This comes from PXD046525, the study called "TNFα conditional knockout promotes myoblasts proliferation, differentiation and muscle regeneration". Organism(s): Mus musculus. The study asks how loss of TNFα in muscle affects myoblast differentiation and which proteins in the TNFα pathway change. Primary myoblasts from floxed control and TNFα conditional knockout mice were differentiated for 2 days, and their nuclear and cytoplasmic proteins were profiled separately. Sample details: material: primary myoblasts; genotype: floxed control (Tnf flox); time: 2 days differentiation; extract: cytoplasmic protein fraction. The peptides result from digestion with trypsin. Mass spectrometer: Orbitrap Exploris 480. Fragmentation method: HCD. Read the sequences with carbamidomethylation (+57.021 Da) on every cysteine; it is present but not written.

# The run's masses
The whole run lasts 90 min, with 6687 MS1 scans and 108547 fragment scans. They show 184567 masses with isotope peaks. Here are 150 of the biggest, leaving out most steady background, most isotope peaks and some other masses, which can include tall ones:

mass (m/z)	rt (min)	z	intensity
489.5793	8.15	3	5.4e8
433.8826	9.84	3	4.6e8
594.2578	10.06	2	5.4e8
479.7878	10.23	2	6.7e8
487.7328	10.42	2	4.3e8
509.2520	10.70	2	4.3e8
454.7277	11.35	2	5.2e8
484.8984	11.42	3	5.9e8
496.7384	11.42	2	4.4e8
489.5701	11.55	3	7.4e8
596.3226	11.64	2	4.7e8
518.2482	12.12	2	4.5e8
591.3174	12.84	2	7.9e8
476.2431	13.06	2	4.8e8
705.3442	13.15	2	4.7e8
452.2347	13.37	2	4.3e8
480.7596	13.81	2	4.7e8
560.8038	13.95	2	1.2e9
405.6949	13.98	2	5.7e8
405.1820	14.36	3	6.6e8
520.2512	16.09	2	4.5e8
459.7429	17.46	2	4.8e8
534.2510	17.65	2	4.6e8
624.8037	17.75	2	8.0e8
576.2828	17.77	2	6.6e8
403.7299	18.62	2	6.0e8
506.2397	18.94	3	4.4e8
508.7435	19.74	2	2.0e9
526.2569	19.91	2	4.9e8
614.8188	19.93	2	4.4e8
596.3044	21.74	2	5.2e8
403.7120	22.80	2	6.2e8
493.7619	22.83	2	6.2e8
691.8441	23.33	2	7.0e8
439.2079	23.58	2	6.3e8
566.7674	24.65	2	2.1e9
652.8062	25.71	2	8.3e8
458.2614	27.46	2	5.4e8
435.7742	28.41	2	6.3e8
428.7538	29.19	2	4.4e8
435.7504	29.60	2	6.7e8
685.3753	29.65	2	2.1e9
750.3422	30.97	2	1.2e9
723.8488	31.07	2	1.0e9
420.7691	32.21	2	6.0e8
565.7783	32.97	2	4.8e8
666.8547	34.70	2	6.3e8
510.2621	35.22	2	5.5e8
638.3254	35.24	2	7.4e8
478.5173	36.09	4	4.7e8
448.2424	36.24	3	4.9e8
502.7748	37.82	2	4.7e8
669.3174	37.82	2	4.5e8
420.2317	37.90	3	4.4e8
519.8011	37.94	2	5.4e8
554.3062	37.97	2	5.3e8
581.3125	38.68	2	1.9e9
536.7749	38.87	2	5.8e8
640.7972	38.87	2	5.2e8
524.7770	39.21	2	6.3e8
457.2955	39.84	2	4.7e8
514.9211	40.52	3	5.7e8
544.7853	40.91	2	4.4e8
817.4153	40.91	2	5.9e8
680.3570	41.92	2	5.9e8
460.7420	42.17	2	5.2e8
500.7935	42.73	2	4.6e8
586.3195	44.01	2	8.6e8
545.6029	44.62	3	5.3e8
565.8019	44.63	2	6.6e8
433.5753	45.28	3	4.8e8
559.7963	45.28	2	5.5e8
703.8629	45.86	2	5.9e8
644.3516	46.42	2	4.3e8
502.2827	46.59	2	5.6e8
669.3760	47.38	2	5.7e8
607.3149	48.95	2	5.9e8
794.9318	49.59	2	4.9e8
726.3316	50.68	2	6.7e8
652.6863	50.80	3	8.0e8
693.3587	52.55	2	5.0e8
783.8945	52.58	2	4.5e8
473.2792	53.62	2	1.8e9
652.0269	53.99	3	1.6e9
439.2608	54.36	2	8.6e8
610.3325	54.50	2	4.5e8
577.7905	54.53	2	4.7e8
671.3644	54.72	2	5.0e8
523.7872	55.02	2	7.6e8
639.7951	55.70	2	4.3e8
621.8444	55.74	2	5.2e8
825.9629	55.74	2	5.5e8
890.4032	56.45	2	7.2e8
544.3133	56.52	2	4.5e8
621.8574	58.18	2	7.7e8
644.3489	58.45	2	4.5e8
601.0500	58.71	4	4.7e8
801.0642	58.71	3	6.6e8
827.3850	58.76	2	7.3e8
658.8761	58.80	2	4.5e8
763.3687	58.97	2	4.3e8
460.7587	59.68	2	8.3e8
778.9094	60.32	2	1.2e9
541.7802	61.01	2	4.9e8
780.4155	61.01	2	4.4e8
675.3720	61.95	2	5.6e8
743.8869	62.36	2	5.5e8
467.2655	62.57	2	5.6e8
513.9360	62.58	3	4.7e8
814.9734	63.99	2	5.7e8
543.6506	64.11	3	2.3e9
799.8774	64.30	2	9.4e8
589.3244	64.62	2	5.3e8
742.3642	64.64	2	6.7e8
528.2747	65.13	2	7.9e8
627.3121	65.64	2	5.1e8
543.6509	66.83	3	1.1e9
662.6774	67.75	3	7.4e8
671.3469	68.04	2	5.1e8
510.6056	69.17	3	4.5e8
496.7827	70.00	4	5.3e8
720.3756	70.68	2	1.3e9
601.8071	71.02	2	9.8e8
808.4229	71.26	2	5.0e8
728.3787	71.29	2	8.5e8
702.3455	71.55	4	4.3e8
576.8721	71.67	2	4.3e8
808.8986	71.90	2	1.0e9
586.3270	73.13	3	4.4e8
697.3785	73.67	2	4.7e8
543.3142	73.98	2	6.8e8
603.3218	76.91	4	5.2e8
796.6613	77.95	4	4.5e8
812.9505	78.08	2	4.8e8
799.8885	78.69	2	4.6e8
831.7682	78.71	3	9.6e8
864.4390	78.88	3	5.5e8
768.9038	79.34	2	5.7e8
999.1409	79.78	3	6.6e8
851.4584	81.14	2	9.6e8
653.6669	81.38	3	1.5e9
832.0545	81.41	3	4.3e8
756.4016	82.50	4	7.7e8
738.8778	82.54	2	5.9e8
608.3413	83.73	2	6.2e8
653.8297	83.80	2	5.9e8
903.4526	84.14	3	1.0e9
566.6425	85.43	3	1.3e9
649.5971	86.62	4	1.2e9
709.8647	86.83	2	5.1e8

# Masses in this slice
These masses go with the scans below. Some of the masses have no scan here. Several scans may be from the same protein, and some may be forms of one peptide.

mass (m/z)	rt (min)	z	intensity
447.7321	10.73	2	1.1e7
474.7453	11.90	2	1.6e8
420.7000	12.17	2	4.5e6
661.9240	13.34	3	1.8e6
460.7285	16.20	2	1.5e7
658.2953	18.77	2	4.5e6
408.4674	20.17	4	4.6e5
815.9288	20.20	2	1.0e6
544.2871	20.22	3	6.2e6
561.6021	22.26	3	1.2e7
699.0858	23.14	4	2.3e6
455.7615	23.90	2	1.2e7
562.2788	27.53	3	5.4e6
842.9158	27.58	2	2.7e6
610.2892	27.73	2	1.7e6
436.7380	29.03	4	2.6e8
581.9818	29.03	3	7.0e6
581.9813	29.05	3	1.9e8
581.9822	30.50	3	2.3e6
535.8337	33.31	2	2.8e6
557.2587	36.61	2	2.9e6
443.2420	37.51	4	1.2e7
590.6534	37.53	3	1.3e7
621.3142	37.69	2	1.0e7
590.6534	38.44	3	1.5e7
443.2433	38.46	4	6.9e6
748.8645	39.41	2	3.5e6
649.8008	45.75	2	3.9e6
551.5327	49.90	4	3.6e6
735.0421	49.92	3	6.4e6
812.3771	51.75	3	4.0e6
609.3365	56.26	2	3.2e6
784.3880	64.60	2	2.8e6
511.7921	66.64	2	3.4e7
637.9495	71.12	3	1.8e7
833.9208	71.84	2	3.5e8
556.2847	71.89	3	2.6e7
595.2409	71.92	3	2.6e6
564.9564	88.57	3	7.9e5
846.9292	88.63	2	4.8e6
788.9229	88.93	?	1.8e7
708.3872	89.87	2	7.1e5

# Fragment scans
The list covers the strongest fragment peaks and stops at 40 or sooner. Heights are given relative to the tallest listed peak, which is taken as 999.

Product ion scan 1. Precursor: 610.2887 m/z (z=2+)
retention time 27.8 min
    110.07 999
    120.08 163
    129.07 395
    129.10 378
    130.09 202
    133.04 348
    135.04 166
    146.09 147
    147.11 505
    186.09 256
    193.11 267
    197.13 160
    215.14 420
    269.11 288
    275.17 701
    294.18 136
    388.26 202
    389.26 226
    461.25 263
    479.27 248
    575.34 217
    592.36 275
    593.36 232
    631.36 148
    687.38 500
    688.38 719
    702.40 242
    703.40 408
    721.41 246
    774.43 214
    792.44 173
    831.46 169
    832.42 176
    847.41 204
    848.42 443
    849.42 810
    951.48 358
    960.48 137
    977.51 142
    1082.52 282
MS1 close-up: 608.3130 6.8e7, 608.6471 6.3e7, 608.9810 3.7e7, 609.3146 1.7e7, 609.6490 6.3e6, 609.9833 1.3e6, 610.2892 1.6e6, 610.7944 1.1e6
Ions assigned: y_1 +K (147.11) | y_2 +F (294.18) | y_8 (951.48) | y_9 +M (1082.52) | b_2 +HM (269.11) | y_1-H2O (129.10) | y_1-NH3 (130.09) | Imm-H (110.07) | Imm-F (120.08)
Top hit: HMEASLQEFK
P(correct): 0.90
Source protein: Insulin-like growth factor-binding protein 5 (Igfbp5, Q07079)

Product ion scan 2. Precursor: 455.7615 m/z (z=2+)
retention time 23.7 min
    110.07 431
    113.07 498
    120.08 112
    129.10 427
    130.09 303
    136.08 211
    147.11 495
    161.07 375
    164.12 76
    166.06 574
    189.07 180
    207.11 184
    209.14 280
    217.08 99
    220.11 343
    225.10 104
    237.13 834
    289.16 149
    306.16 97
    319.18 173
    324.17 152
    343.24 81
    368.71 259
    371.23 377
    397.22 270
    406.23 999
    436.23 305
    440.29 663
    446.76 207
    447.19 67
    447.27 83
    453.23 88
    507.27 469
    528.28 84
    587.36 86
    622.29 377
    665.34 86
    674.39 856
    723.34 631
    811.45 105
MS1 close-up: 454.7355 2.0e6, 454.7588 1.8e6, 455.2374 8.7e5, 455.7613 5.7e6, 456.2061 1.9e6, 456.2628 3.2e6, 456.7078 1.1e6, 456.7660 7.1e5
Ions assigned: y_1 +K (147.11) | y_3 +T[Dehydrated]L (343.24) | y_4 +P (440.29) | y_6 +SF (674.39) | y_7 +H (811.45) | y_7 2+ (406.23) | b_2 +VH (237.13) | b_3 +S (324.17) | y_1-H2O (129.10) | y_1-NH3 (130.09) | y_7-H2O 2+ (397.22) | b_3-H2O (306.16) | b_4-H2O (453.23) | a_2 (209.14) | prec-H2O 2+ (446.76) | HS internal (225.10) | Imm-H (110.07) | Imm-F (120.08)
Top hit: VHSFPT[Dehydrated]LK
P(correct): 0.85
Source protein: Protein disulfide-isomerase (P4hb, P09103)

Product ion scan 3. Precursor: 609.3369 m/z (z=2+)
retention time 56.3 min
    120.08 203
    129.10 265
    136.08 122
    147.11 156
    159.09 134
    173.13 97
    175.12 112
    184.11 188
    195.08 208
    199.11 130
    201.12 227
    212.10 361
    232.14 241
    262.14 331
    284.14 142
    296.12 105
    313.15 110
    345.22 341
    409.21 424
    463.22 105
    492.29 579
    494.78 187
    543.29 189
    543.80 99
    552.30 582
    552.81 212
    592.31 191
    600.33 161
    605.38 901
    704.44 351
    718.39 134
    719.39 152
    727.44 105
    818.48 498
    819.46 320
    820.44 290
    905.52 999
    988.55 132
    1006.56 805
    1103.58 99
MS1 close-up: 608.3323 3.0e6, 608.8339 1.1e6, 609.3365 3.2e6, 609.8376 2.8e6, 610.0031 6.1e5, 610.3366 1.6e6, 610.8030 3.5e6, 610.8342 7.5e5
Ions assigned: y_1 +R (175.12) | y_2 +G (232.14) | y_3 +L (345.22) | y_4 +F (492.29) | y_5 +L (605.38) | y_6 +V (704.44) | y_7 +N (818.48) | y_8 +S (905.52) | y_9 +T (1006.56) | b_2 +NP (212.10) | b_3 +T (313.15) | y_9-H2O 2+ (494.78) | y_10-NH3 2+ (543.80) | b_2-NH3 (195.08) | b_3-NH3 (296.12) | a_2 (184.11) | prec-H2O 2+ (600.33) | PT internal (199.11) | Imm-F (120.08)
Top hit: NPTSNVLFLGR
P(correct): 0.99
Source protein: Leukocyte elastase inhibitor A (Serpinb1a, Q9D154)

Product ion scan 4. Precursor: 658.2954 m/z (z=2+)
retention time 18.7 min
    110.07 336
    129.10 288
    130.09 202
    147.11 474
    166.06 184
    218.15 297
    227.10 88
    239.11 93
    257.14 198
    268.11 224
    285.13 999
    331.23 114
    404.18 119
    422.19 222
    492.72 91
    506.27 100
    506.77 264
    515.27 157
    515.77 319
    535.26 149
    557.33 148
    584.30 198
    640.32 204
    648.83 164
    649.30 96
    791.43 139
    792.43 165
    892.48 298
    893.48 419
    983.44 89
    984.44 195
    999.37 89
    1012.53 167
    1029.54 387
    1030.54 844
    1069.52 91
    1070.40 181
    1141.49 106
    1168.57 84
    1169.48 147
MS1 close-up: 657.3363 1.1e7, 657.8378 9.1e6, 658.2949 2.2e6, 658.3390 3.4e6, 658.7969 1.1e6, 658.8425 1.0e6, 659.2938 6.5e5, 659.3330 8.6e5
Ions assigned: y_1 +K (147.11) | y_10 (1069.52) | y_10 2+ (535.26) | b_9 (999.37) | b_10 +A (1070.40) | b_11 +V (1169.48) | y_1-H2O (129.10) | y_1-NH3 (130.09) | a_11 (1141.49)
Top hit: MDSTANEVEAVK plus a sodium ion in place of a proton (+21.982 Da), site not determined
P(correct): 0.40
Source protein: Protein disulfide-isomerase (P4hb, P09103), if the peptide is right

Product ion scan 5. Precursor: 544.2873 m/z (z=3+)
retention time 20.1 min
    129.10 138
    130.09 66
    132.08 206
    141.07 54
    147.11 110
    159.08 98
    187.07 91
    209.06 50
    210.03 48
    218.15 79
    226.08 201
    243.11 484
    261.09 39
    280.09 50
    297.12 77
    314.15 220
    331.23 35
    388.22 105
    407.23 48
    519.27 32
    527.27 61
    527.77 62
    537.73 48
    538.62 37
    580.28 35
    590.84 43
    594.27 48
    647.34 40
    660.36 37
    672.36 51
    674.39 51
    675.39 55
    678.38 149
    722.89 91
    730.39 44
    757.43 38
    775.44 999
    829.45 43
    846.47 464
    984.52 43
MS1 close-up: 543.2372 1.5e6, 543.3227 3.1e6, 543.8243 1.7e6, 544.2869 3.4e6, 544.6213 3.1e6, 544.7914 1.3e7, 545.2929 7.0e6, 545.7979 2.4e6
Ions assigned: y_1 +K (147.11) | y_2 +A (218.15) | y_3 +I (331.23) | y_10 2+ (590.84) | y_12 2+ +TY (722.89) | b_2 +GE (187.07) | b_9 2+ (537.73) | b_10 2+ +I (594.27) | y_1-H2O (129.10) | y_1-NH3 (130.09) | a_2 (159.08) | prec-NH3 3+ (538.62)
Top hit: GETYKDHENIIIAK
P(correct): 0.99
Source protein: Protein disulfide-isomerase (P4hb, P09103)

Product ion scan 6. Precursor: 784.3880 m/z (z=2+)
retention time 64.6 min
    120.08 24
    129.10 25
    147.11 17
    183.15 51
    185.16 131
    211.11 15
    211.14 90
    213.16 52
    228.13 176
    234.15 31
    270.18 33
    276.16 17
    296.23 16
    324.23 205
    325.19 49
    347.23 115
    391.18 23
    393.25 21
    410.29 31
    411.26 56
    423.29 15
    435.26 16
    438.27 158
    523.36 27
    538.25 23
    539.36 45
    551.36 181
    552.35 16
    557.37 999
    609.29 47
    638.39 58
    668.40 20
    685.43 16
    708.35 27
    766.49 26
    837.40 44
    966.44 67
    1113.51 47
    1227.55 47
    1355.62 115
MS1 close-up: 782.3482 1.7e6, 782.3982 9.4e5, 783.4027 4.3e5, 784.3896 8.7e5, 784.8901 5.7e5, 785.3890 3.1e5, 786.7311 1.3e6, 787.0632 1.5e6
Ions assigned: y_1 +K (147.11) | y_2 +E (276.16) | y_3 +D (391.18) | y_4 +F (538.25) | y_5 +A (609.29) | y_6 +V (708.35) | y_7 +E (837.40) | y_8 +E (966.44) | y_9 +F (1113.51) | y_10 +N (1227.55) | y_12 +GA (1355.62) | b_2 +LV (213.16) | b_3 +G (270.18) | y_1-H2O (129.10) | a_2 (185.16) | VGA internal (228.13) | Imm-F (120.08)
Top hit: LVGANFEEVAFDEK
P(correct): 0.99
Source protein: Protein disulfide-isomerase (P4hb, P09103)

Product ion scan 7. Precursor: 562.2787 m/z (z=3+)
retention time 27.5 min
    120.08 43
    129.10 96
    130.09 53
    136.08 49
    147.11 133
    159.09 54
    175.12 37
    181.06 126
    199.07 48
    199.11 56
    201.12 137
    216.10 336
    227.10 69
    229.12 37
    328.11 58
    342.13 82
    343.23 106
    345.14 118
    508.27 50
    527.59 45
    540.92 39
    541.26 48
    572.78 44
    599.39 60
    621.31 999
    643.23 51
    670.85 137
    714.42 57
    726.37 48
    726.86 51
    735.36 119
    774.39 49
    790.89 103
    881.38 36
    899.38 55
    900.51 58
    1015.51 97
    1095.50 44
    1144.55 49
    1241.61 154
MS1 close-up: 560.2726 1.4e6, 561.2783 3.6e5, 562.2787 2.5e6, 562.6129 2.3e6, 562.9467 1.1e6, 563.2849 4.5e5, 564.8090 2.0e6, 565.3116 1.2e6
Ions assigned: y_1 +K (147.11) | y_3 +PV (343.23) | y_5 +KQ (599.39) | y_6 +D (714.42) | y_8 +DW (1015.51) | y_8 2+ (508.27) | y_9 +E (1144.55) | y_9 2+ (572.78) | y_10 +P (1241.61) | y_10 2+ (621.31) | y_11 2+ +V (670.85) | y_12 2+ +E (735.36) | b_2 +SQ (216.10) | b_3 +E (345.14) | b_5 +VP (541.26) | y_1-H2O (129.10) | y_1-NH3 (130.09) | y_12-H2O 2+ (726.37) | y_12-NH3 2+ (726.86) | y_13-NH3 2+ (790.89) | b_2-NH3 (199.07) | b_3-NH3 (328.11) | PE-CO internal (199.11) | EV-CO internal (201.12) | PE internal (227.10) | EV internal (229.12) | PED internal (342.13) | PEDWD internal (643.23) | Imm-W (159.09)
Top hit: SQEVPEDWDKQPVK
P(correct): 0.99
Source protein: Protein disulfide-isomerase (P4hb, P09103)

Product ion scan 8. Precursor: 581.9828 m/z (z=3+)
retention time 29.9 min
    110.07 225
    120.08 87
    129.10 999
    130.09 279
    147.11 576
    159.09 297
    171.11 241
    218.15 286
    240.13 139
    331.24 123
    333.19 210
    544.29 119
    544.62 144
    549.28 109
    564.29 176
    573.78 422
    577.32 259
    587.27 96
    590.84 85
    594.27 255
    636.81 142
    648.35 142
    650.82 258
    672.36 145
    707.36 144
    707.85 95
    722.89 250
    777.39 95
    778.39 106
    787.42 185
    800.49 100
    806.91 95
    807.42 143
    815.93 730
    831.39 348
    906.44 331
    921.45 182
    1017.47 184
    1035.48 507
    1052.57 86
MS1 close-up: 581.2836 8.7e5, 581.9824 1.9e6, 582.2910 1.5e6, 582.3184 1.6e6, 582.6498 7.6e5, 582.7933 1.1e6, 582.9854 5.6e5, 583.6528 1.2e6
Against scan 5, this peptide measures about 113.09 Da heavier. Shared peaks include that scan's y_1, y_2, y_3, y_10 2+ and y_12 2+. Shifted by that mass, divided by the ion's charge: that scan's b_9 2+ to 594.27 (b_10 2+ here), b_10 2+ to 650.82 (b_11 2+ here).
Ions assigned: y_1 +K (147.11) | y_2 +A (218.15) | y_3 +I (331.24) | y_7 (800.49) | y_9 +DH (1052.57) | y_10 2+ +K (590.84) | y_11 2+ +Y (672.36) | y_12 2+ +T (722.89) | y_13 2+ +E (787.42) | y_14 2+ +G (815.93) | y_14 3+ (544.29) | b_2 +LG (171.11) | b_10 2+ (594.27) | b_11 2+ +I (650.82) | b_12 2+ +I (707.36) | y_1-H2O (129.10) | y_1-NH3 (130.09) | y_14-H2O 2+ (806.91) | y_14-NH3 2+ (807.42) | Imm-H (110.07) | y_14 3+ iso1 (544.62)
Top hit: LGETYKDHENIIIAK
P(correct): 0.99
Source protein: Protein disulfide-isomerase (P4hb, P09103)
Probable second peptide in the scan: KEEEAPFWK, 2+, precursor 582.29. Ions: y_2 (333.19) | y_4 (577.32) | b_5 (587.27) | y_5 (648.35) | b_7 (831.39) | y_7 (906.44) | b_8 (1017.47) | y_8 (1035.48)

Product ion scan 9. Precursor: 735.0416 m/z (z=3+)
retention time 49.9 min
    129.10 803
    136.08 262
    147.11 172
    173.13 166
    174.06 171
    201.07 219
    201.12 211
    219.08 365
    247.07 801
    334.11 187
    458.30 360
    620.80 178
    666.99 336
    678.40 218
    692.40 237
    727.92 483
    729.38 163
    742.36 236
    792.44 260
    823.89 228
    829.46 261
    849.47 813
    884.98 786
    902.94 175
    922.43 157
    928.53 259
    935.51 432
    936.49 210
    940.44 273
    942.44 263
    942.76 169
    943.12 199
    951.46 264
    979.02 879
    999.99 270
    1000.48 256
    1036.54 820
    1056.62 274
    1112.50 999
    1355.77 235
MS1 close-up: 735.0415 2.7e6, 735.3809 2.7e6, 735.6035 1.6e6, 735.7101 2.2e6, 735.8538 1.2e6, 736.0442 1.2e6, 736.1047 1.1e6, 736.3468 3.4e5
Ions assigned: y_1 +K (147.11) | y_4 +PTL (458.30) | y_6 +SF (692.40) | y_7 +H (829.46) | y_8 +V (928.53) | y_9 +K (1056.62) | y_12 +EAV (1355.77) | y_12 2+ (678.40) | y_13 2+ +V (727.92) | y_14 2+ +E (792.44) | y_15 2+ +N (849.47) | y_16 2+ +A (884.98) | y_17 2+ +T (935.51) | y_18 2+ +S (979.02) | y_19 2+ +D (1036.54) | b_2 +MD (247.07) | b_3 +S (334.11) | y_1-H2O (129.10) | a_2 (219.08) | prec-NH3 3+ (729.38)
Top hit: MDSTANEVEAVKVHSFPTLK
P(correct): 0.99
Source protein: Protein disulfide-isomerase (P4hb, P09103)

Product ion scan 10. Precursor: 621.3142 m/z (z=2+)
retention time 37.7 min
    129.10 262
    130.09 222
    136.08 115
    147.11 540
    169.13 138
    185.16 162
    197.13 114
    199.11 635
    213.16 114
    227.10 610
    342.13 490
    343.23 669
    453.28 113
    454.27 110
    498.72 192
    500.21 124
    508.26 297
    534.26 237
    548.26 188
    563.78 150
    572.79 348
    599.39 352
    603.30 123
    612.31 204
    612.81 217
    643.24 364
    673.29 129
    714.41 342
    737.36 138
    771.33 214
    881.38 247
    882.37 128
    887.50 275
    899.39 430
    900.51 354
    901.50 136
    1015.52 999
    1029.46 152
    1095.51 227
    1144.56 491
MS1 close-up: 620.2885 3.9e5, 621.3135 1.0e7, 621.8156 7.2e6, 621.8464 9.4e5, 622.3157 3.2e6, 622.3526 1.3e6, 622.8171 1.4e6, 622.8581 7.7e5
Compared with scan 7, the neutral mass is about 443.20 Da lighter. Shared peaks include that scan's y_1, y_3, y_5, y_6, y_8, y_8 2+, y_9 and y_9 2+.
Ions assigned: y_1 +K (147.11) | y_3 +PV (343.23) | y_5 +KQ (599.39) | y_6 +D (714.41) | y_8 +DW (1015.52) | y_8 2+ (508.26) | y_9 +E (1144.56) | y_9 2+ (572.79) | b_2 +PE (227.10) | b_3 +D (342.13) | b_5 +WD (643.24) | b_6 +K (771.33) | b_7 +Q (899.39) | b_8 2+ +P (498.72) | b_9 +V (1095.51) | b_9 2+ (548.26) | y_1-H2O (129.10) | y_1-NH3 (130.09) | y_4-H2O (453.28) | y_4-NH3 (454.27) | y_9-H2O 2+ (563.78) | b_7-H2O (881.38) | b_7-NH3 (882.37) | a_2 (199.11) | prec-H2O 2+ (612.31) | prec-NH3 2+ (612.81) | PV-CO internal (169.13) | PV internal (197.13)
Top hit: PEDWDKQPVK
P(correct): 0.99
Source protein: Protein disulfide-isomerase (P4hb, P09103)

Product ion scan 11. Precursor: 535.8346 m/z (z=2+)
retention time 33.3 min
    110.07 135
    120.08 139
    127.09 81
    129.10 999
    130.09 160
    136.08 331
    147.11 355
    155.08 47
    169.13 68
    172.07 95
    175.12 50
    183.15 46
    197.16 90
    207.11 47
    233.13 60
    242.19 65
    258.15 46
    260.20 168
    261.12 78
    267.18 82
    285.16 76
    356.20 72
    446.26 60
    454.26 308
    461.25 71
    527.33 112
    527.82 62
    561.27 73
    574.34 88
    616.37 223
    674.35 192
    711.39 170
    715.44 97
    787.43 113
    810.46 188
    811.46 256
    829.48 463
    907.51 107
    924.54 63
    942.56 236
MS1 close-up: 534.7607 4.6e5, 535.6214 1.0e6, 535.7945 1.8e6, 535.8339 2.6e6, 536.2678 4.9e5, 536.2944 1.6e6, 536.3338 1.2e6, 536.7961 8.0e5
Ions assigned: y_1 +K (147.11) | y_2 +I (260.20) | y_4 +GE (446.26) | y_6 +GI (616.37) | y_7 +V (715.44) | y_8 +N (829.48) | y_9 +I (942.56) | b_2 +KI (242.19) | b_8 (811.46) | y_1-H2O (129.10) | y_1-NH3 (130.09) | b_9-NH3 2+ (454.26)
Top hit: KINVGIGEIK
P(correct): 0.99
Source protein: Protein wntless homolog (Wls, Q6DID7)

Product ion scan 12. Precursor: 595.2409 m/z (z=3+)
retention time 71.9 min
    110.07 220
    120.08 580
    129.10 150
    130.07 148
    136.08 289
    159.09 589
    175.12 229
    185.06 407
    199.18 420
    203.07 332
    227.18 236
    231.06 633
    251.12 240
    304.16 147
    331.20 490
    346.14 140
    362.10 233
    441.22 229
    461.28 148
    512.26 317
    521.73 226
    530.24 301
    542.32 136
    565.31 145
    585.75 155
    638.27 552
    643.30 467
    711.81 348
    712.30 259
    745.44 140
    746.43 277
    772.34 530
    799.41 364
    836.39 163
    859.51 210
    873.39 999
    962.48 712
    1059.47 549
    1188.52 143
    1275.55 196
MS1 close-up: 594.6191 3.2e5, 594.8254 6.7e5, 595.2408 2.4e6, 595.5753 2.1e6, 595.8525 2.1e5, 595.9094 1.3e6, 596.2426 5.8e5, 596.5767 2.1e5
Ions assigned: y_1 +R (175.12) | y_2 +E (304.16) | y_3 +H (441.22) | y_4 +A (512.26) | y_5 +M (643.30) | y_6 +E (772.34) | y_7 +T (873.39) | y_8 +W (1059.47) | y_8 2+ (530.24) | y_9 +E (1188.52) | y_10 +S (1275.55) | y_10 2+ (638.27) | y_11 2+ +F (711.81) | b_2 +DD (231.06) | b_3 +M (362.10) | y_8-NH3 2+ (521.73) | y_9-H2O 2+ (585.75) | a_2 (203.07) | Imm-H (110.07) | Imm-F (120.08) | Imm-W (159.09)
Top hit: DDMFSEWTEMAHER
P(correct): 0.99
Source protein: Protein wntless homolog (Wls, Q6DID7)

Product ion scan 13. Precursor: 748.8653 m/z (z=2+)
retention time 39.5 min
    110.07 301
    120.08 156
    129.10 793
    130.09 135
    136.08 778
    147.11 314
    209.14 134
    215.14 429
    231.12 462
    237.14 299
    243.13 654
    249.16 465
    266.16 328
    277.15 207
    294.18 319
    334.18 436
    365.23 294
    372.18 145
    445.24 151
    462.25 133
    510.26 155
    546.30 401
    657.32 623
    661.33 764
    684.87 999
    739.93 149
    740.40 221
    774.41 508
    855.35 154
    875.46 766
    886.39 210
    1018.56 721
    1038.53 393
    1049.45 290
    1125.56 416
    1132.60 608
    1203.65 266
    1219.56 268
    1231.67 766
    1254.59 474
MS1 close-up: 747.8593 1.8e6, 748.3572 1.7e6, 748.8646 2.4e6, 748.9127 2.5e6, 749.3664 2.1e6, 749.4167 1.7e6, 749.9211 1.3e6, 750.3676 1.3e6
Ions assigned: y_5 (546.30) | y_6 +N[Deamidated] (661.33) | y_7 +L (774.41) | y_8 +T (875.46) | y_9 +Y (1038.53) | y_10 +S (1125.56) | y_11 +E (1254.59) | b_2 +IE (243.13) | b_3 +E (372.18) | a_2 (215.14) | Imm-Y (136.08)
Top hit: IEESYTLN[Deamidated]SNLGR
P(correct): 0.98
Source protein: Leukocyte elastase inhibitor A (Serpinb1a, Q9D154)

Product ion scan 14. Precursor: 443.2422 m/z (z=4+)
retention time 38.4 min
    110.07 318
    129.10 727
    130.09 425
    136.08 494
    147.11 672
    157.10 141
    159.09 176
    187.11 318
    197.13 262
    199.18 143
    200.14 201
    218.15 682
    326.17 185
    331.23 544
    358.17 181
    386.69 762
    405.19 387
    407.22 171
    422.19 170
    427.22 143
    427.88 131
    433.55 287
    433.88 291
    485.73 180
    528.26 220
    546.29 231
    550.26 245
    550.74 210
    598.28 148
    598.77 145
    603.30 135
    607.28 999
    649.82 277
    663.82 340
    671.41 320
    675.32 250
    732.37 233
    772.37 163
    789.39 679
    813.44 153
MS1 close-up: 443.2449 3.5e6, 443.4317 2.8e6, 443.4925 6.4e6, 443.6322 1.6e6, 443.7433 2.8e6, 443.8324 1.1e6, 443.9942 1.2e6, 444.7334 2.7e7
Compared with scan 8, the neutral mass is about 26.01 Da heavier. Recurring here: scan 8's y_1, y_2 and y_3. Moved by the same mass, divided by the ion's charge: scan 8's b_2 to 197.13, b_10 2+ to 607.28, b_11 2+ to 663.82.
Ions assigned: y_1 +K (147.11) | y_2 +A (218.15) | y_3 +I (331.23) | b_2 +[Delta:H(2)C(2)]-LG (197.13) | b_3 +E (326.17) | b_4 +T (427.22) | b_8 2+ (485.73) | b_9 2+ +E (550.26) | b_10 2+ +N (607.28) | b_10 3+ (405.19) | b_11 2+ +I (663.82) | y_1-H2O (129.10) | y_1-NH3 (130.09) | y_2-H2O (200.14) | b_10-H2O 2+ (598.28) | b_10-NH3 2+ (598.77) | Imm-H (110.07) | Imm-Y (136.08)
Top hit: [Delta:H(2)C(2)]-LGETYKDHENIIIAK
P(correct): 0.90
Source protein: Protein disulfide-isomerase (P4hb, P09103)

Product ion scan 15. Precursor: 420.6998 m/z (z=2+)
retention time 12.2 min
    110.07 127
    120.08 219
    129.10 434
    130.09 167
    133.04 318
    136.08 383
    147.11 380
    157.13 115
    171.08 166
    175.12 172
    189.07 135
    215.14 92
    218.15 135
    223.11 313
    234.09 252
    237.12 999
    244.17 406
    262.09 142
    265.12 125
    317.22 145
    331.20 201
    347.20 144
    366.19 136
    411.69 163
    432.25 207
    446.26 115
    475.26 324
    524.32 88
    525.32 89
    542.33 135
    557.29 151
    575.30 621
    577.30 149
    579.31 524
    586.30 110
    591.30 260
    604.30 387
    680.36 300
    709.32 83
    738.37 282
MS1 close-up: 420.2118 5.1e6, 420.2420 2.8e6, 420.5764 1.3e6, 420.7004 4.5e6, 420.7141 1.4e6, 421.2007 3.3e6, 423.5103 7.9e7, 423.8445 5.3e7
Ions assigned: y_1 +K (147.11) | y_2 +P (244.17) | y_3 +S (331.20) | y_4 +T (432.25) | y_5 +F (579.31) | y_6 +T (680.36) | b_2 +CT (262.09) | y_1-H2O (129.10) | y_1-NH3 (130.09) | a_1 (133.04) | a_2 (234.09) | prec-H2O 2+ (411.69) | Imm-F (120.08)
Top hit: CTFTSPK
P(correct): 0.99
Source protein: Protein wntless homolog (Wls, Q6DID7)
Probable second peptide in the scan: TYEEGLK, 2+, precursor 420.21. Ions: b_2 (265.12) | y_3 (317.22) | y_4 (446.26) | y_5 (575.30) | y_6 (738.37)

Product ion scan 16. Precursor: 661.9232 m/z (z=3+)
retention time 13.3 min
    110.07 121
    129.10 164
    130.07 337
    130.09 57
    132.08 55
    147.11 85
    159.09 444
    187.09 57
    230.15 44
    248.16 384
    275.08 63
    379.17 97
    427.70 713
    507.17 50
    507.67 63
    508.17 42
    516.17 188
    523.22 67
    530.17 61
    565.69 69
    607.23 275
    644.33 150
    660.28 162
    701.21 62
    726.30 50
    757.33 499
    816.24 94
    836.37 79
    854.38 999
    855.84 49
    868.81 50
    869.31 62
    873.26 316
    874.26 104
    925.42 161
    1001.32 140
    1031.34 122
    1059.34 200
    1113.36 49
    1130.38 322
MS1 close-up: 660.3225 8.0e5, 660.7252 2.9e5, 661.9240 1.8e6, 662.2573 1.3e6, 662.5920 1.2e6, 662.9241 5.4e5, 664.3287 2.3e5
Ions assigned: y_1 +K (147.11) | y_2 +T (248.16) | y_4 +CD (523.22) | y_5 +H (660.28) | y_6 +P (757.33) | y_6 2+ (379.17) | y_7 +P (854.38) | y_7 2+ (427.70) | y_8 +A (925.42) | b_2 +NC (275.08) | b_5 +HCE (701.21) | b_6 +D (816.24) | b_7 +G (873.26) | b_8 +W (1059.34) | b_8 2+ (530.17) | b_9 +A (1130.38) | b_9 2+ (565.69) | b_14 2+ (868.81) | y_1-H2O (129.10) | y_1-NH3 (130.09) | y_2-H2O (230.15) | y_7-H2O (836.37) | b_9-NH3 (1113.36) | a_8 (1031.34) | PPHCD internal (607.23) | Imm-H (110.07) | Imm-W (159.09) | b_14 2+ iso1 (869.31)
Top hit: NCHCEDGWAPPHCDTK
P(correct): 0.99
Source protein: Disintegrin and metalloproteinase domain-containing protein 9 (Adam9, Q61072)

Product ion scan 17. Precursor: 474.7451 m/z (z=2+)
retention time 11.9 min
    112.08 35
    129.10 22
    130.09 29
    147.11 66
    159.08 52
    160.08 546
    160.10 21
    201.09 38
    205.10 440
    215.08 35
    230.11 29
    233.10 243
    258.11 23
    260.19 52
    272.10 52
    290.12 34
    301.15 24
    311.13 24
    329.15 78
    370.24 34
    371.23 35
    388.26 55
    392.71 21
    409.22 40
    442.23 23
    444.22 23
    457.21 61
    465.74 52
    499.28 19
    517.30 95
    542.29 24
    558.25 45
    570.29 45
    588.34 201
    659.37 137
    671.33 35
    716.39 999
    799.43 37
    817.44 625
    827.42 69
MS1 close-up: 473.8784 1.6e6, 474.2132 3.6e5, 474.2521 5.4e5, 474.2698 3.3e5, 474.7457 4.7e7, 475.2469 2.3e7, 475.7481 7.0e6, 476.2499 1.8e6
Ions assigned: none made
Top hit: no confident match

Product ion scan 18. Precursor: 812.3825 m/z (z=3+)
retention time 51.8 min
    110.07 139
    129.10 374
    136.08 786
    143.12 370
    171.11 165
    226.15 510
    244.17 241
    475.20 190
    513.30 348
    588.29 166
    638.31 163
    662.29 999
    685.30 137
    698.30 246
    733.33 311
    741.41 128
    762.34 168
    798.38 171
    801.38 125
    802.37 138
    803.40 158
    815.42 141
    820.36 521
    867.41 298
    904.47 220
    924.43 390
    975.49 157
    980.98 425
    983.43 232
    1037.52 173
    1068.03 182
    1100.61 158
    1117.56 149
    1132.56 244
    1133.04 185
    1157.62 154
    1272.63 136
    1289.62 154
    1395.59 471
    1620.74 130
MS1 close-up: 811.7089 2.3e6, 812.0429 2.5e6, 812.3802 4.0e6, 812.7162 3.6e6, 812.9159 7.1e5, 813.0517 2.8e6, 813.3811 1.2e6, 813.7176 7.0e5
Ions assigned: y_6 (662.29) | y_7 +A (733.33) | y_8 +S (820.36) | y_9 +Y (983.43) | y_13 (1395.59) | y_13 2+ (698.30) | y_14 2+ +K (762.34) | y_15 +P (1620.74) | y_16 2+ +I (867.41) | y_17 2+ +N (924.43) | y_18 2+ +L (980.98) | y_19 2+ +L (1037.52) | b_5 (475.20) | b_6 +L (588.29) | b_8 +NI (815.42) | y_1-H2O (129.10) | y_8-H2O (802.37) | b_7-NH3 (685.30) | b_8-NH3 (798.38) | PK internal (226.15) | PKPDEA internal (638.31) | Imm-Y (136.08)
Top hit: GGSCLLNIPKPDEAYSAPSCGNK
P(correct): 0.99
Source protein: Disintegrin and metalloproteinase domain-containing protein 9 (Adam9, Q61072)

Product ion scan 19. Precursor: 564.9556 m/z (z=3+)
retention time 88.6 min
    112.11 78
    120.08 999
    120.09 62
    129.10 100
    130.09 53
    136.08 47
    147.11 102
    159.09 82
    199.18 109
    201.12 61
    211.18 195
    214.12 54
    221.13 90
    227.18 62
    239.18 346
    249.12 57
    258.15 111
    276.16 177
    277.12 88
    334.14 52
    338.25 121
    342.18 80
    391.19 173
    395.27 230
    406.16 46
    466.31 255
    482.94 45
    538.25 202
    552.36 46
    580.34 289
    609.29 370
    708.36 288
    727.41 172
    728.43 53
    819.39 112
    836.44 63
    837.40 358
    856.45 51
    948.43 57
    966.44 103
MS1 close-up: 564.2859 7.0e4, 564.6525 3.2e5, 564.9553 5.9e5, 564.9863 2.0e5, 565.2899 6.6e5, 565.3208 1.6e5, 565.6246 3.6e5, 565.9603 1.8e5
Compared with scan 6, the neutral mass is about 125.08 Da heavier. The peaks in common include scan 6's y_1, y_2, y_3, y_4, y_5, y_6, y_7 and y_8. Shifted by that mass: scan 6's b_2 to 338.25 (b_3 here), b_3 to 395.27 (b_4 here).
Ions assigned: y_1 +K (147.11) | y_2 +E (276.16) | y_3 +D (391.19) | y_4 +F (538.25) | y_5 +A (609.29) | y_6 +V (708.36) | y_7 +E (837.40) | y_8 +E (966.44) | b_2 +[Delta:H(2)C(2)]-VL (239.18) | b_3 +V (338.25) | b_4 +G (395.27) | b_5 +A (466.31) | b_6 +N (580.34) | b_7 +F (727.41) | b_8 +E (856.45) | y_1-H2O (129.10) | y_1-NH3 (130.09) | y_2-H2O (258.15) | y_7-H2O (819.39) | y_8-H2O (948.43) | a_2 (211.18) | FE-CO internal (249.12) | FE internal (277.12) | AFD internal (334.14) | VGAN internal (342.18) | FEE internal (406.16) | Imm-F (120.08)
Top hit: [Delta:H(2)C(2)]-VLVGANFEEVAFDEK
P(correct): 0.90
Source protein: Protein disulfide-isomerase (P4hb, P09103)

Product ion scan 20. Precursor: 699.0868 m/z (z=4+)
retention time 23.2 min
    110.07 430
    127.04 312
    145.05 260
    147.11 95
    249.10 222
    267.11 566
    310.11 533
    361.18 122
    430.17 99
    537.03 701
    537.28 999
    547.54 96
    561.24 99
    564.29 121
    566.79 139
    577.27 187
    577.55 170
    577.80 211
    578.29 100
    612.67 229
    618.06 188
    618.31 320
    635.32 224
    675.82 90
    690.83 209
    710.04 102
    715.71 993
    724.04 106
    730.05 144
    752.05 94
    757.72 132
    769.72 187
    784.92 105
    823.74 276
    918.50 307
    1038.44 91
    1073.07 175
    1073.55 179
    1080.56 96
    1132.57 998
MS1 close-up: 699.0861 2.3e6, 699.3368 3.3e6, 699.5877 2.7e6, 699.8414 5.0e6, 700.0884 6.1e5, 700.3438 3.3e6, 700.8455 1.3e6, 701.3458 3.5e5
Ions assigned: none made
Top hit: no reliable match

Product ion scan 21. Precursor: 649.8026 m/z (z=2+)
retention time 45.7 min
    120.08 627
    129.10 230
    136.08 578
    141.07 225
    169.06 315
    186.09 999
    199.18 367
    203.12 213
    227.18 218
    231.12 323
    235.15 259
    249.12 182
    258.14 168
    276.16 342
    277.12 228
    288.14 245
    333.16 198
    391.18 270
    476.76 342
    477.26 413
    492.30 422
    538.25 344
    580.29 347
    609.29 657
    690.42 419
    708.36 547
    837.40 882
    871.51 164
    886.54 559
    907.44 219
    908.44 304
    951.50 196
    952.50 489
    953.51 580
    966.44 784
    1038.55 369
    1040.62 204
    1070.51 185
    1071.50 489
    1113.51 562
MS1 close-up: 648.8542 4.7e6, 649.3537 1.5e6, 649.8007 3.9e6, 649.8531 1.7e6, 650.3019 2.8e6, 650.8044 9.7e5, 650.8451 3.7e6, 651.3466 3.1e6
Relative to scan 6, the neutral mass is about 269.17 Da lighter. Shared peaks include scan 6's y_2, y_3, y_4, y_5, y_6, y_7, y_8 and y_9.
Ions assigned: y_2 +EK (276.16) | y_3 +D (391.18) | y_4 +F (538.25) | y_5 +A (609.29) | y_6 +V (708.36) | y_7 +E (837.40) | y_8 +E (966.44) | y_9 +F (1113.51) | b_2 +AN (186.09) | b_3 +F (333.16) | y_1-H2O (129.10) | y_2-H2O (258.14) | b_2-NH3 (169.06) | FE-CO internal (249.12) | FE internal (277.12) | Imm-F (120.08)
Top hit: ANFEEVAFDEK
P(correct): 0.99
Source protein: Protein disulfide-isomerase (P4hb, P09103)

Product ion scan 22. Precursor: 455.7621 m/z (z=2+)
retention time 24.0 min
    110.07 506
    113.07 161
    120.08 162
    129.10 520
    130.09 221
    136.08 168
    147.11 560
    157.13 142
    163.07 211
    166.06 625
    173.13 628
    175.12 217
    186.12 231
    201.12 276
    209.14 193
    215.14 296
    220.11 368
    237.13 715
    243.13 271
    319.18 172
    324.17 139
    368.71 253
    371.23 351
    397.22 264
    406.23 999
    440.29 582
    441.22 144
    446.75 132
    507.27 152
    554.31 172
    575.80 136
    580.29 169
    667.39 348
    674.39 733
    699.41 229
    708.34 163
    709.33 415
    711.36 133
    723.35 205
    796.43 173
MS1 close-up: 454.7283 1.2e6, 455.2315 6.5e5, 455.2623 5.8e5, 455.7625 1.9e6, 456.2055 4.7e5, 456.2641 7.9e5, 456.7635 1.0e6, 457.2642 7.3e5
Same precursor as scan 2 and at about the same time. The peaks in common include scan 2's b_2, b_3, y_1, y_4, y_6 and y_7 2+.
Ions assigned: y_1 +K (147.11) | y_4 +PT[Dehydrated]L (440.29) | y_6 +SF (674.39) | y_7 2+ +H (406.23) | b_2 +VH (237.13) | b_3 +S (324.17) | y_1-H2O (129.10) | y_1-NH3 (130.09) | y_7-H2O 2+ (397.22) | a_2 (209.14) | prec-H2O 2+ (446.75) | Imm-H (110.07) | Imm-F (120.08)
Top hit: VHSFPT[Dehydrated]LK
P(correct): 0.85
Source protein: Protein disulfide-isomerase (P4hb, P09103)

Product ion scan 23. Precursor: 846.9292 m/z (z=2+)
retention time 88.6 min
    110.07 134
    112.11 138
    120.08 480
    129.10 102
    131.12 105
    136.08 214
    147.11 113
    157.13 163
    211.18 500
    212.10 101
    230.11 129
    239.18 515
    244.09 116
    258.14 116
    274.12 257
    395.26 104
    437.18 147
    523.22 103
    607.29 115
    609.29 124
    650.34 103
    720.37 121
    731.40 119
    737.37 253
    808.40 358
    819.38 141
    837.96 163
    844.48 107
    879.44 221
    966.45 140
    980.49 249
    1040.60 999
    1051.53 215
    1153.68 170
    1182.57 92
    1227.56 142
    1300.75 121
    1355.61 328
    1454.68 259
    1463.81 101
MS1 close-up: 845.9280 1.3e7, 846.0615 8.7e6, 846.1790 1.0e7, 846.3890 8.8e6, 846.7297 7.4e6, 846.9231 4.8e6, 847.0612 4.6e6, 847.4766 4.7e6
The same neutral mass as scan 19, in a different charge state and at about the same time. The peaks in common include scan 19's b_2, b_4, y_1, y_5 and y_8.
Ions assigned: y_1 +K (147.11) | y_5 (609.29) | y_8 +EEV (966.45) | y_10 +NF (1227.56) | y_12 +GA (1355.61) | y_13 +V (1454.68) | b_2 +[Delta:H(2)C(2)]-VL (239.18) | b_4 +VG (395.26) | y_1-H2O (129.10) | y_2-H2O (258.14) | y_7-H2O (819.38) | a_2 (211.18) | Imm-F (120.08)
Top hit: [Delta:H(2)C(2)]-VLVGANFEEVAFDEK
P(correct): 0.80
Source protein: Protein disulfide-isomerase (P4hb, P09103), if the peptide is right

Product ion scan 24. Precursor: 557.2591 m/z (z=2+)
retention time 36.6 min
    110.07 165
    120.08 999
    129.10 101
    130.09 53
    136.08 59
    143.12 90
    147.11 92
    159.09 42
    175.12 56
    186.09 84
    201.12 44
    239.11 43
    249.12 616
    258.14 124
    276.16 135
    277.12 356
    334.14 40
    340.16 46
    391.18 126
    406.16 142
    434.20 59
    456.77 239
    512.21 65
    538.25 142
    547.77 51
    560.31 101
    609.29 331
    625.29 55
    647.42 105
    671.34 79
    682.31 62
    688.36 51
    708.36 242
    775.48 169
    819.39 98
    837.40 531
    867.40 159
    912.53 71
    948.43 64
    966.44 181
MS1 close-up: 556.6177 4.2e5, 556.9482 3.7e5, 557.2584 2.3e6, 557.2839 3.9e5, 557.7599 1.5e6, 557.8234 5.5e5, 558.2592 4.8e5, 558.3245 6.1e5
Relative to scan 21, the neutral mass is about 185.09 Da lighter. The peaks in common include scan 21's y_2, y_3, y_4, y_5, y_6, y_7 and y_8.
Ions assigned: y_1 +K (147.11) | y_2 +E (276.16) | y_3 +D (391.18) | y_4 +F (538.25) | y_5 +A (609.29) | y_6 +V (708.36) | y_7 +E (837.40) | y_8 +E (966.44) | b_2 +FE (277.12) | b_3 +E (406.16) | y_1-H2O (129.10) | y_1-NH3 (130.09) | y_2-H2O (258.14) | y_7-H2O (819.39) | y_8-H2O (948.43) | a_2 (249.12) | AFD internal (334.14) | Imm-F (120.08)
Top hit: FEEVAFDEK
P(correct): 0.99
Source protein: Protein disulfide-isomerase (P4hb, P09103)

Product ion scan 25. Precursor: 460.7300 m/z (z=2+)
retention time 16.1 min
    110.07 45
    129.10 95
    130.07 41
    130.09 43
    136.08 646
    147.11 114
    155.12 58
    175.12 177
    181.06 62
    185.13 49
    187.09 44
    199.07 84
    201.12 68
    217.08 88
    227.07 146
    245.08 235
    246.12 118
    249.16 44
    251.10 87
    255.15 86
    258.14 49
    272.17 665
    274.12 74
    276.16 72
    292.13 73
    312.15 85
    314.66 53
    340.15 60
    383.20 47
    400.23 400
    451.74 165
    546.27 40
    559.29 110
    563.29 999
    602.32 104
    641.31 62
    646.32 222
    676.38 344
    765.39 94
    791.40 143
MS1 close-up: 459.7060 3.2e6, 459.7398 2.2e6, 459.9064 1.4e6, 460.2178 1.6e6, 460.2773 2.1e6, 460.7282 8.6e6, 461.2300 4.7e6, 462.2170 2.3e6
Ions assigned: y_1 +K (147.11) | y_2 +E (276.16) | y_5 +TVS (563.29) | y_6 +L (676.38) | y_7 +D (791.40) | b_2 +ED (245.08) | y_1-H2O (129.10) | y_1-NH3 (130.09) | y_2-H2O (258.14) | y_5-NH3 (546.27) | b_2-H2O (227.07) | b_3-H2O (340.15) | a_2 (217.08)
Top hit: EDLTVSEK
P(correct): 0.90
Source protein: GRAM domain-containing protein 4 (Gramd4, Q8CB44)

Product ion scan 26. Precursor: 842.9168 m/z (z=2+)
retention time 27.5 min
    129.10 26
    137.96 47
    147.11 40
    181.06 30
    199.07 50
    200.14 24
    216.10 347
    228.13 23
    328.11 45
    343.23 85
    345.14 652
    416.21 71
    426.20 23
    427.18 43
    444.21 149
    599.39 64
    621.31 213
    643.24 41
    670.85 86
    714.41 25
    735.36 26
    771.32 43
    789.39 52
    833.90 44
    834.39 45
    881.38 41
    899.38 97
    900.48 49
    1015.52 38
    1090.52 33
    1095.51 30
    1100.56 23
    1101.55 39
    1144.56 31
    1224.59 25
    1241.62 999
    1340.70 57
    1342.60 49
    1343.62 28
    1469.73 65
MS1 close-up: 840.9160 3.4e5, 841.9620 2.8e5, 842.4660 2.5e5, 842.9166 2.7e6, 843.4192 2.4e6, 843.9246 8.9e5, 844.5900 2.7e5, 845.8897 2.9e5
The same neutral mass as scan 7, at another charge and at about the same time. The peaks in common include that scan's y_5, y_6, y_8, y_9, y_10, y_10 2+, y_11 2+ and y_12 2+.
Ions assigned: y_1 +K (147.11) | y_3 +PV (343.23) | y_5 +KQ (599.39) | y_6 +D (714.41) | y_8 +DW (1015.52) | y_9 +E (1144.56) | y_10 +P (1241.62) | y_10 2+ (621.31) | y_11 +V (1340.70) | y_11 2+ (670.85) | y_12 +E (1469.73) | y_12 2+ (735.36) | b_2 +SQ (216.10) | b_3 +E (345.14) | b_4 +V (444.21) | b_11 (1342.60) | y_1-H2O (129.10) | y_10-NH3 (1224.59) | b_2-NH3 (199.07) | b_3-NH3 (328.11) | b_4-H2O (426.20) | b_4-NH3 (427.18) | a_4 (416.21) | prec-H2O 2+ (833.90) | prec-NH3 2+ (834.39) | PEDWD internal (643.24)
Top hit: SQEVPEDWDKQPVK
P(correct): 0.99
Source protein: Protein disulfide-isomerase (P4hb, P09103)

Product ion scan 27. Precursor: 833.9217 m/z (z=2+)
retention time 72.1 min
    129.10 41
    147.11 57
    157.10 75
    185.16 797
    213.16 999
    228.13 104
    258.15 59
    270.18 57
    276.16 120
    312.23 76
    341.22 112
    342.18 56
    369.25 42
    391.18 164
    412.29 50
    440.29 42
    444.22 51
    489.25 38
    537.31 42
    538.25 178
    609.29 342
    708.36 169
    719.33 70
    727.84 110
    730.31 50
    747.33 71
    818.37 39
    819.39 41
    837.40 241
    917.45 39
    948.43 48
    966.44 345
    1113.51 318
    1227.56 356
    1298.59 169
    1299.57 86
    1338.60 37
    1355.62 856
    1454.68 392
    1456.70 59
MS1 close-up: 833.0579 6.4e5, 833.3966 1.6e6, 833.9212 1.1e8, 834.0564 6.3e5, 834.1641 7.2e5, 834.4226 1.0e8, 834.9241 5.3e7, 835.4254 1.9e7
Against scan 19, this peptide measures about 26.02 Da lighter. Recurring here: that scan's y_1, y_2, y_3, y_4, y_5, y_6, y_7 and y_8. Shifted by that mass: that scan's b_2 to 213.16, b_3 to 312.23, b_4 to 369.25, b_5 to 440.29.
Ions assigned: y_1 +K (147.11) | y_2 +E (276.16) | y_3 +D (391.18) | y_4 +F (538.25) | y_5 +A (609.29) | y_6 +V (708.36) | y_7 +E (837.40) | y_8 +E (966.44) | y_9 +F (1113.51) | y_10 +N (1227.56) | y_11 +A (1298.59) | y_12 +G (1355.62) | y_13 +V (1454.68) | y_13 2+ (727.84) | b_2 +VL (213.16) | b_3 +V (312.23) | b_4 +G (369.25) | b_5 +A (440.29) | y_1-H2O (129.10) | y_2-H2O (258.15) | y_7-H2O (819.39) | y_8-H2O (948.43) | y_13-NH3 2+ (719.33) | b_6-NH3 (537.31) | a_2 (185.16) | a_5 (412.29) | VG internal (157.10) | VGA internal (228.13) | LVG internal (270.18) | LVGA internal (341.22) | VGAN internal (342.18)
Top hit: VLVGANFEEVAFDEK
P(correct): 0.99
Source protein: Protein disulfide-isomerase (P4hb, P09103)

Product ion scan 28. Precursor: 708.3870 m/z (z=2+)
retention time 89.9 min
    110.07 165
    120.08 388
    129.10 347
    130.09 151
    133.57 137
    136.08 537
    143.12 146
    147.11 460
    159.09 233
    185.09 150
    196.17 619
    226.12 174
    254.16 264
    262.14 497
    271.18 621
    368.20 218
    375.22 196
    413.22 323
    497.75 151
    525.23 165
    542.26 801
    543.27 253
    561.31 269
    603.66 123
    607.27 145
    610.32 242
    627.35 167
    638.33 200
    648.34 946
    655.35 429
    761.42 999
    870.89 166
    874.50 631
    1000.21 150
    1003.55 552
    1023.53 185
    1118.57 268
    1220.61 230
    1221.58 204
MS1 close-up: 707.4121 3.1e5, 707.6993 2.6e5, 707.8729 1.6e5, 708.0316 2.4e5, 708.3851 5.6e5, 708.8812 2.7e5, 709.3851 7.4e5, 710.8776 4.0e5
Ions assigned: none made
Top hit: no reliable match

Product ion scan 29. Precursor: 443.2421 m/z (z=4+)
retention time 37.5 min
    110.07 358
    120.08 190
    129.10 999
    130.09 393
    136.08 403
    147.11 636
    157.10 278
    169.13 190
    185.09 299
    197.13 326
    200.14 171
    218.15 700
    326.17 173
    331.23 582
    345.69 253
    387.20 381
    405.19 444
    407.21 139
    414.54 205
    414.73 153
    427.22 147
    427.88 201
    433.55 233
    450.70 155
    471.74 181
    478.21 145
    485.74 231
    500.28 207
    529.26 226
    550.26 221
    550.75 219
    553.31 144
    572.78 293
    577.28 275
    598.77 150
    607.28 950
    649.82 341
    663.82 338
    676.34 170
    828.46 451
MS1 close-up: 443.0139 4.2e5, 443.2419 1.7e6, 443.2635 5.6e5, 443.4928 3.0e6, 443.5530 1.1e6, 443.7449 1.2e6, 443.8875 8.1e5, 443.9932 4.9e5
The same precursor as scan 14. The peaks in common include that scan's b_8 2+, b_9 2+, b_10 2+, b_10 3+, b_11 2+, y_1, y_2 and y_3.
Ions assigned: y_1 +K (147.11) | y_2 +A (218.15) | y_3 +I (331.23) | b_2 +[Delta:H(2)C(2)]-LG (197.13) | b_3 +E (326.17) | b_4 +T (427.22) | b_8 2+ (485.74) | b_9 2+ +E (550.26) | b_10 2+ +N (607.28) | b_10 3+ (405.19) | b_11 2+ +I (663.82) | y_1-H2O (129.10) | y_1-NH3 (130.09) | y_2-H2O (200.14) | a_2 (169.13) | Imm-H (110.07) | Imm-Y (136.08)
Top hit: [Delta:H(2)C(2)]-LGETYKDHENIIIAK
P(correct): 0.90
Source protein: Protein disulfide-isomerase (P4hb, P09103)

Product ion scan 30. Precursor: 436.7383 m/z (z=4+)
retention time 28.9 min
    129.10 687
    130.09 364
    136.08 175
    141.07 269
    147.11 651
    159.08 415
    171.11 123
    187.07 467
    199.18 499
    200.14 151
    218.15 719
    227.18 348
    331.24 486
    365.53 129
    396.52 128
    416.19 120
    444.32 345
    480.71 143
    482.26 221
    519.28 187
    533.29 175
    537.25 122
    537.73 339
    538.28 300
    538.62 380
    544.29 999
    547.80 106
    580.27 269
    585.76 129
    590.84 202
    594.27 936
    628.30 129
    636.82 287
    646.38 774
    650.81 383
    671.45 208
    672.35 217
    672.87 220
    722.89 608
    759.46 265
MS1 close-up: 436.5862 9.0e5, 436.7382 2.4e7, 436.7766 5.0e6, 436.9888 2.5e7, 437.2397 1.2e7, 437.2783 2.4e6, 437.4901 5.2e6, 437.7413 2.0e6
The same neutral mass as scan 8, in a different charge state. The peaks in common include scan 8's b_10 2+, b_11 2+, y_1, y_2, y_3, y_10 2+, y_12 2+ and y_14 3+.
Ions assigned: y_1 +K (147.11) | y_2 +A (218.15) | y_3 +I (331.24) | y_4 +I (444.32) | y_6 +NI (671.45) | y_10 2+ (590.84) | y_12 2+ +TY (722.89) | y_12 3+ (482.26) | y_14 3+ +GE (544.29) | b_2 +LG (171.11) | b_9 2+ (537.25) | b_10 2+ +N (594.27) | b_10 3+ (396.52) | b_11 2+ +I (650.81) | y_1-H2O (129.10) | y_1-NH3 (130.09) | y_2-H2O (200.14) | b_10-NH3 2+ (585.76) | GE-CO internal (159.08) | GE internal (187.07) | II-CO internal (199.18) | II internal (227.18) | Imm-Y (136.08)
Top hit: LGETYKDHENIIIAK
P(correct): 0.99
Source protein: Protein disulfide-isomerase (P4hb, P09103)

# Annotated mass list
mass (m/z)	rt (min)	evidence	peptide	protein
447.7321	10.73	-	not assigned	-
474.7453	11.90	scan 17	not assigned	-
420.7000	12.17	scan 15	CTFTSPK	Wls
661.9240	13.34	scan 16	NCHCEDGWAPPHCDTK	Adam9
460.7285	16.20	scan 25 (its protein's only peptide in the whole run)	EDLTVSEK	Gramd4 (rests on one peptide)
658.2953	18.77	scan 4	MDSTANEVEAVK and a sodium ion in place of a proton (+21.982 Da), position not fixed by the fragments (only a guess)	P4hb, if the peptide is right
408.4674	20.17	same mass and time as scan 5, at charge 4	GETYKDHENIIIAK	P4hb
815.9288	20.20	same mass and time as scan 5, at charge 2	GETYKDHENIIIAK	P4hb
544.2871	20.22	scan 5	GETYKDHENIIIAK	P4hb
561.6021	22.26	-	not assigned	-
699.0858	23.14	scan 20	not assigned	-
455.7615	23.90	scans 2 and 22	VHSFPT[Dehydrated]LK	P4hb
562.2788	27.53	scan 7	SQEVPEDWDKQPVK	P4hb
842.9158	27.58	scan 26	SQEVPEDWDKQPVK	P4hb
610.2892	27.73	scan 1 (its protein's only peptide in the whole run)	HMEASLQEFK	Igfbp5 (rests on one peptide)
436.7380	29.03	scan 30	LGETYKDHENIIIAK	P4hb
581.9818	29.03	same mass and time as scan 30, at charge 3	LGETYKDHENIIIAK	P4hb
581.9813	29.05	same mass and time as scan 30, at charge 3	LGETYKDHENIIIAK	P4hb
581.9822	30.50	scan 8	LGETYKDHENIIIAK	P4hb
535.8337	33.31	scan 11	KINVGIGEIK	Wls
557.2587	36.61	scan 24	FEEVAFDEK	P4hb
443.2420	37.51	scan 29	[Delta:H(2)C(2)]-LGETYKDHENIIIAK	P4hb
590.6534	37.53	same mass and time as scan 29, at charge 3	[Delta:H(2)C(2)]-LGETYKDHENIIIAK	P4hb
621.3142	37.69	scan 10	PEDWDKQPVK	P4hb
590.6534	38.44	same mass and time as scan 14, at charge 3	[Delta:H(2)C(2)]-LGETYKDHENIIIAK	P4hb
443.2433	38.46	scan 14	[Delta:H(2)C(2)]-LGETYKDHENIIIAK	P4hb
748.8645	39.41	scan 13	IEESYTLN[Deamidated]SNLGR	Serpinb1a
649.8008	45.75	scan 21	ANFEEVAFDEK	P4hb
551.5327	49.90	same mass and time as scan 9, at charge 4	MDSTANEVEAVKVHSFPTLK	P4hb
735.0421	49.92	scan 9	MDSTANEVEAVKVHSFPTLK	P4hb
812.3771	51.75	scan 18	GGSCLLNIPKPDEAYSAPSCGNK	Adam9
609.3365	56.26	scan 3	NPTSNVLFLGR	Serpinb1a
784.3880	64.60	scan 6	LVGANFEEVAFDEK	P4hb
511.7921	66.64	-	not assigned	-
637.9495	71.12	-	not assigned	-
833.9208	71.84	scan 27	VLVGANFEEVAFDEK	P4hb
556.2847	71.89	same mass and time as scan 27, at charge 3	VLVGANFEEVAFDEK	P4hb
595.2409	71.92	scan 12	DDMFSEWTEMAHER	Wls
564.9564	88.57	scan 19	[Delta:H(2)C(2)]-VLVGANFEEVAFDEK	P4hb
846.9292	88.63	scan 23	[Delta:H(2)C(2)]-VLVGANFEEVAFDEK (uncertain)	P4hb, if the peptide is right
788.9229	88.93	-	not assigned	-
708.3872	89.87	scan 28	not assigned	-

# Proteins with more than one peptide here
- Scans 2, 5, 6, 7, 8, 9, 10, 14, 19, 21, 22, 24, 26, 27, 29 and 30: 10 peptides of Protein disulfide-isomerase (P4hb, P09103). These scans cover residues 359-387 and 412-446 of its 509 residues. Scans 4 and 23 may belong here too.
- Scans 3 and 13: 2 peptides of Leukocyte elastase inhibitor A (Serpinb1a, Q9D154). These scans cover residues 278-290 and 365-375 of its 379 residues.
- Scans 11, 12 and 15: 3 peptides of Protein wntless homolog (Wls, Q6DID7). These scans cover residues 142-155, 162-168 and 208-217 of its 541 residues.
- Scans 16 and 18: 2 peptides of Disintegrin and metalloproteinase domain-containing protein 9 (Adam9, Q61072). These scans cover residues 398-420 and 661-676 of its 845 residues.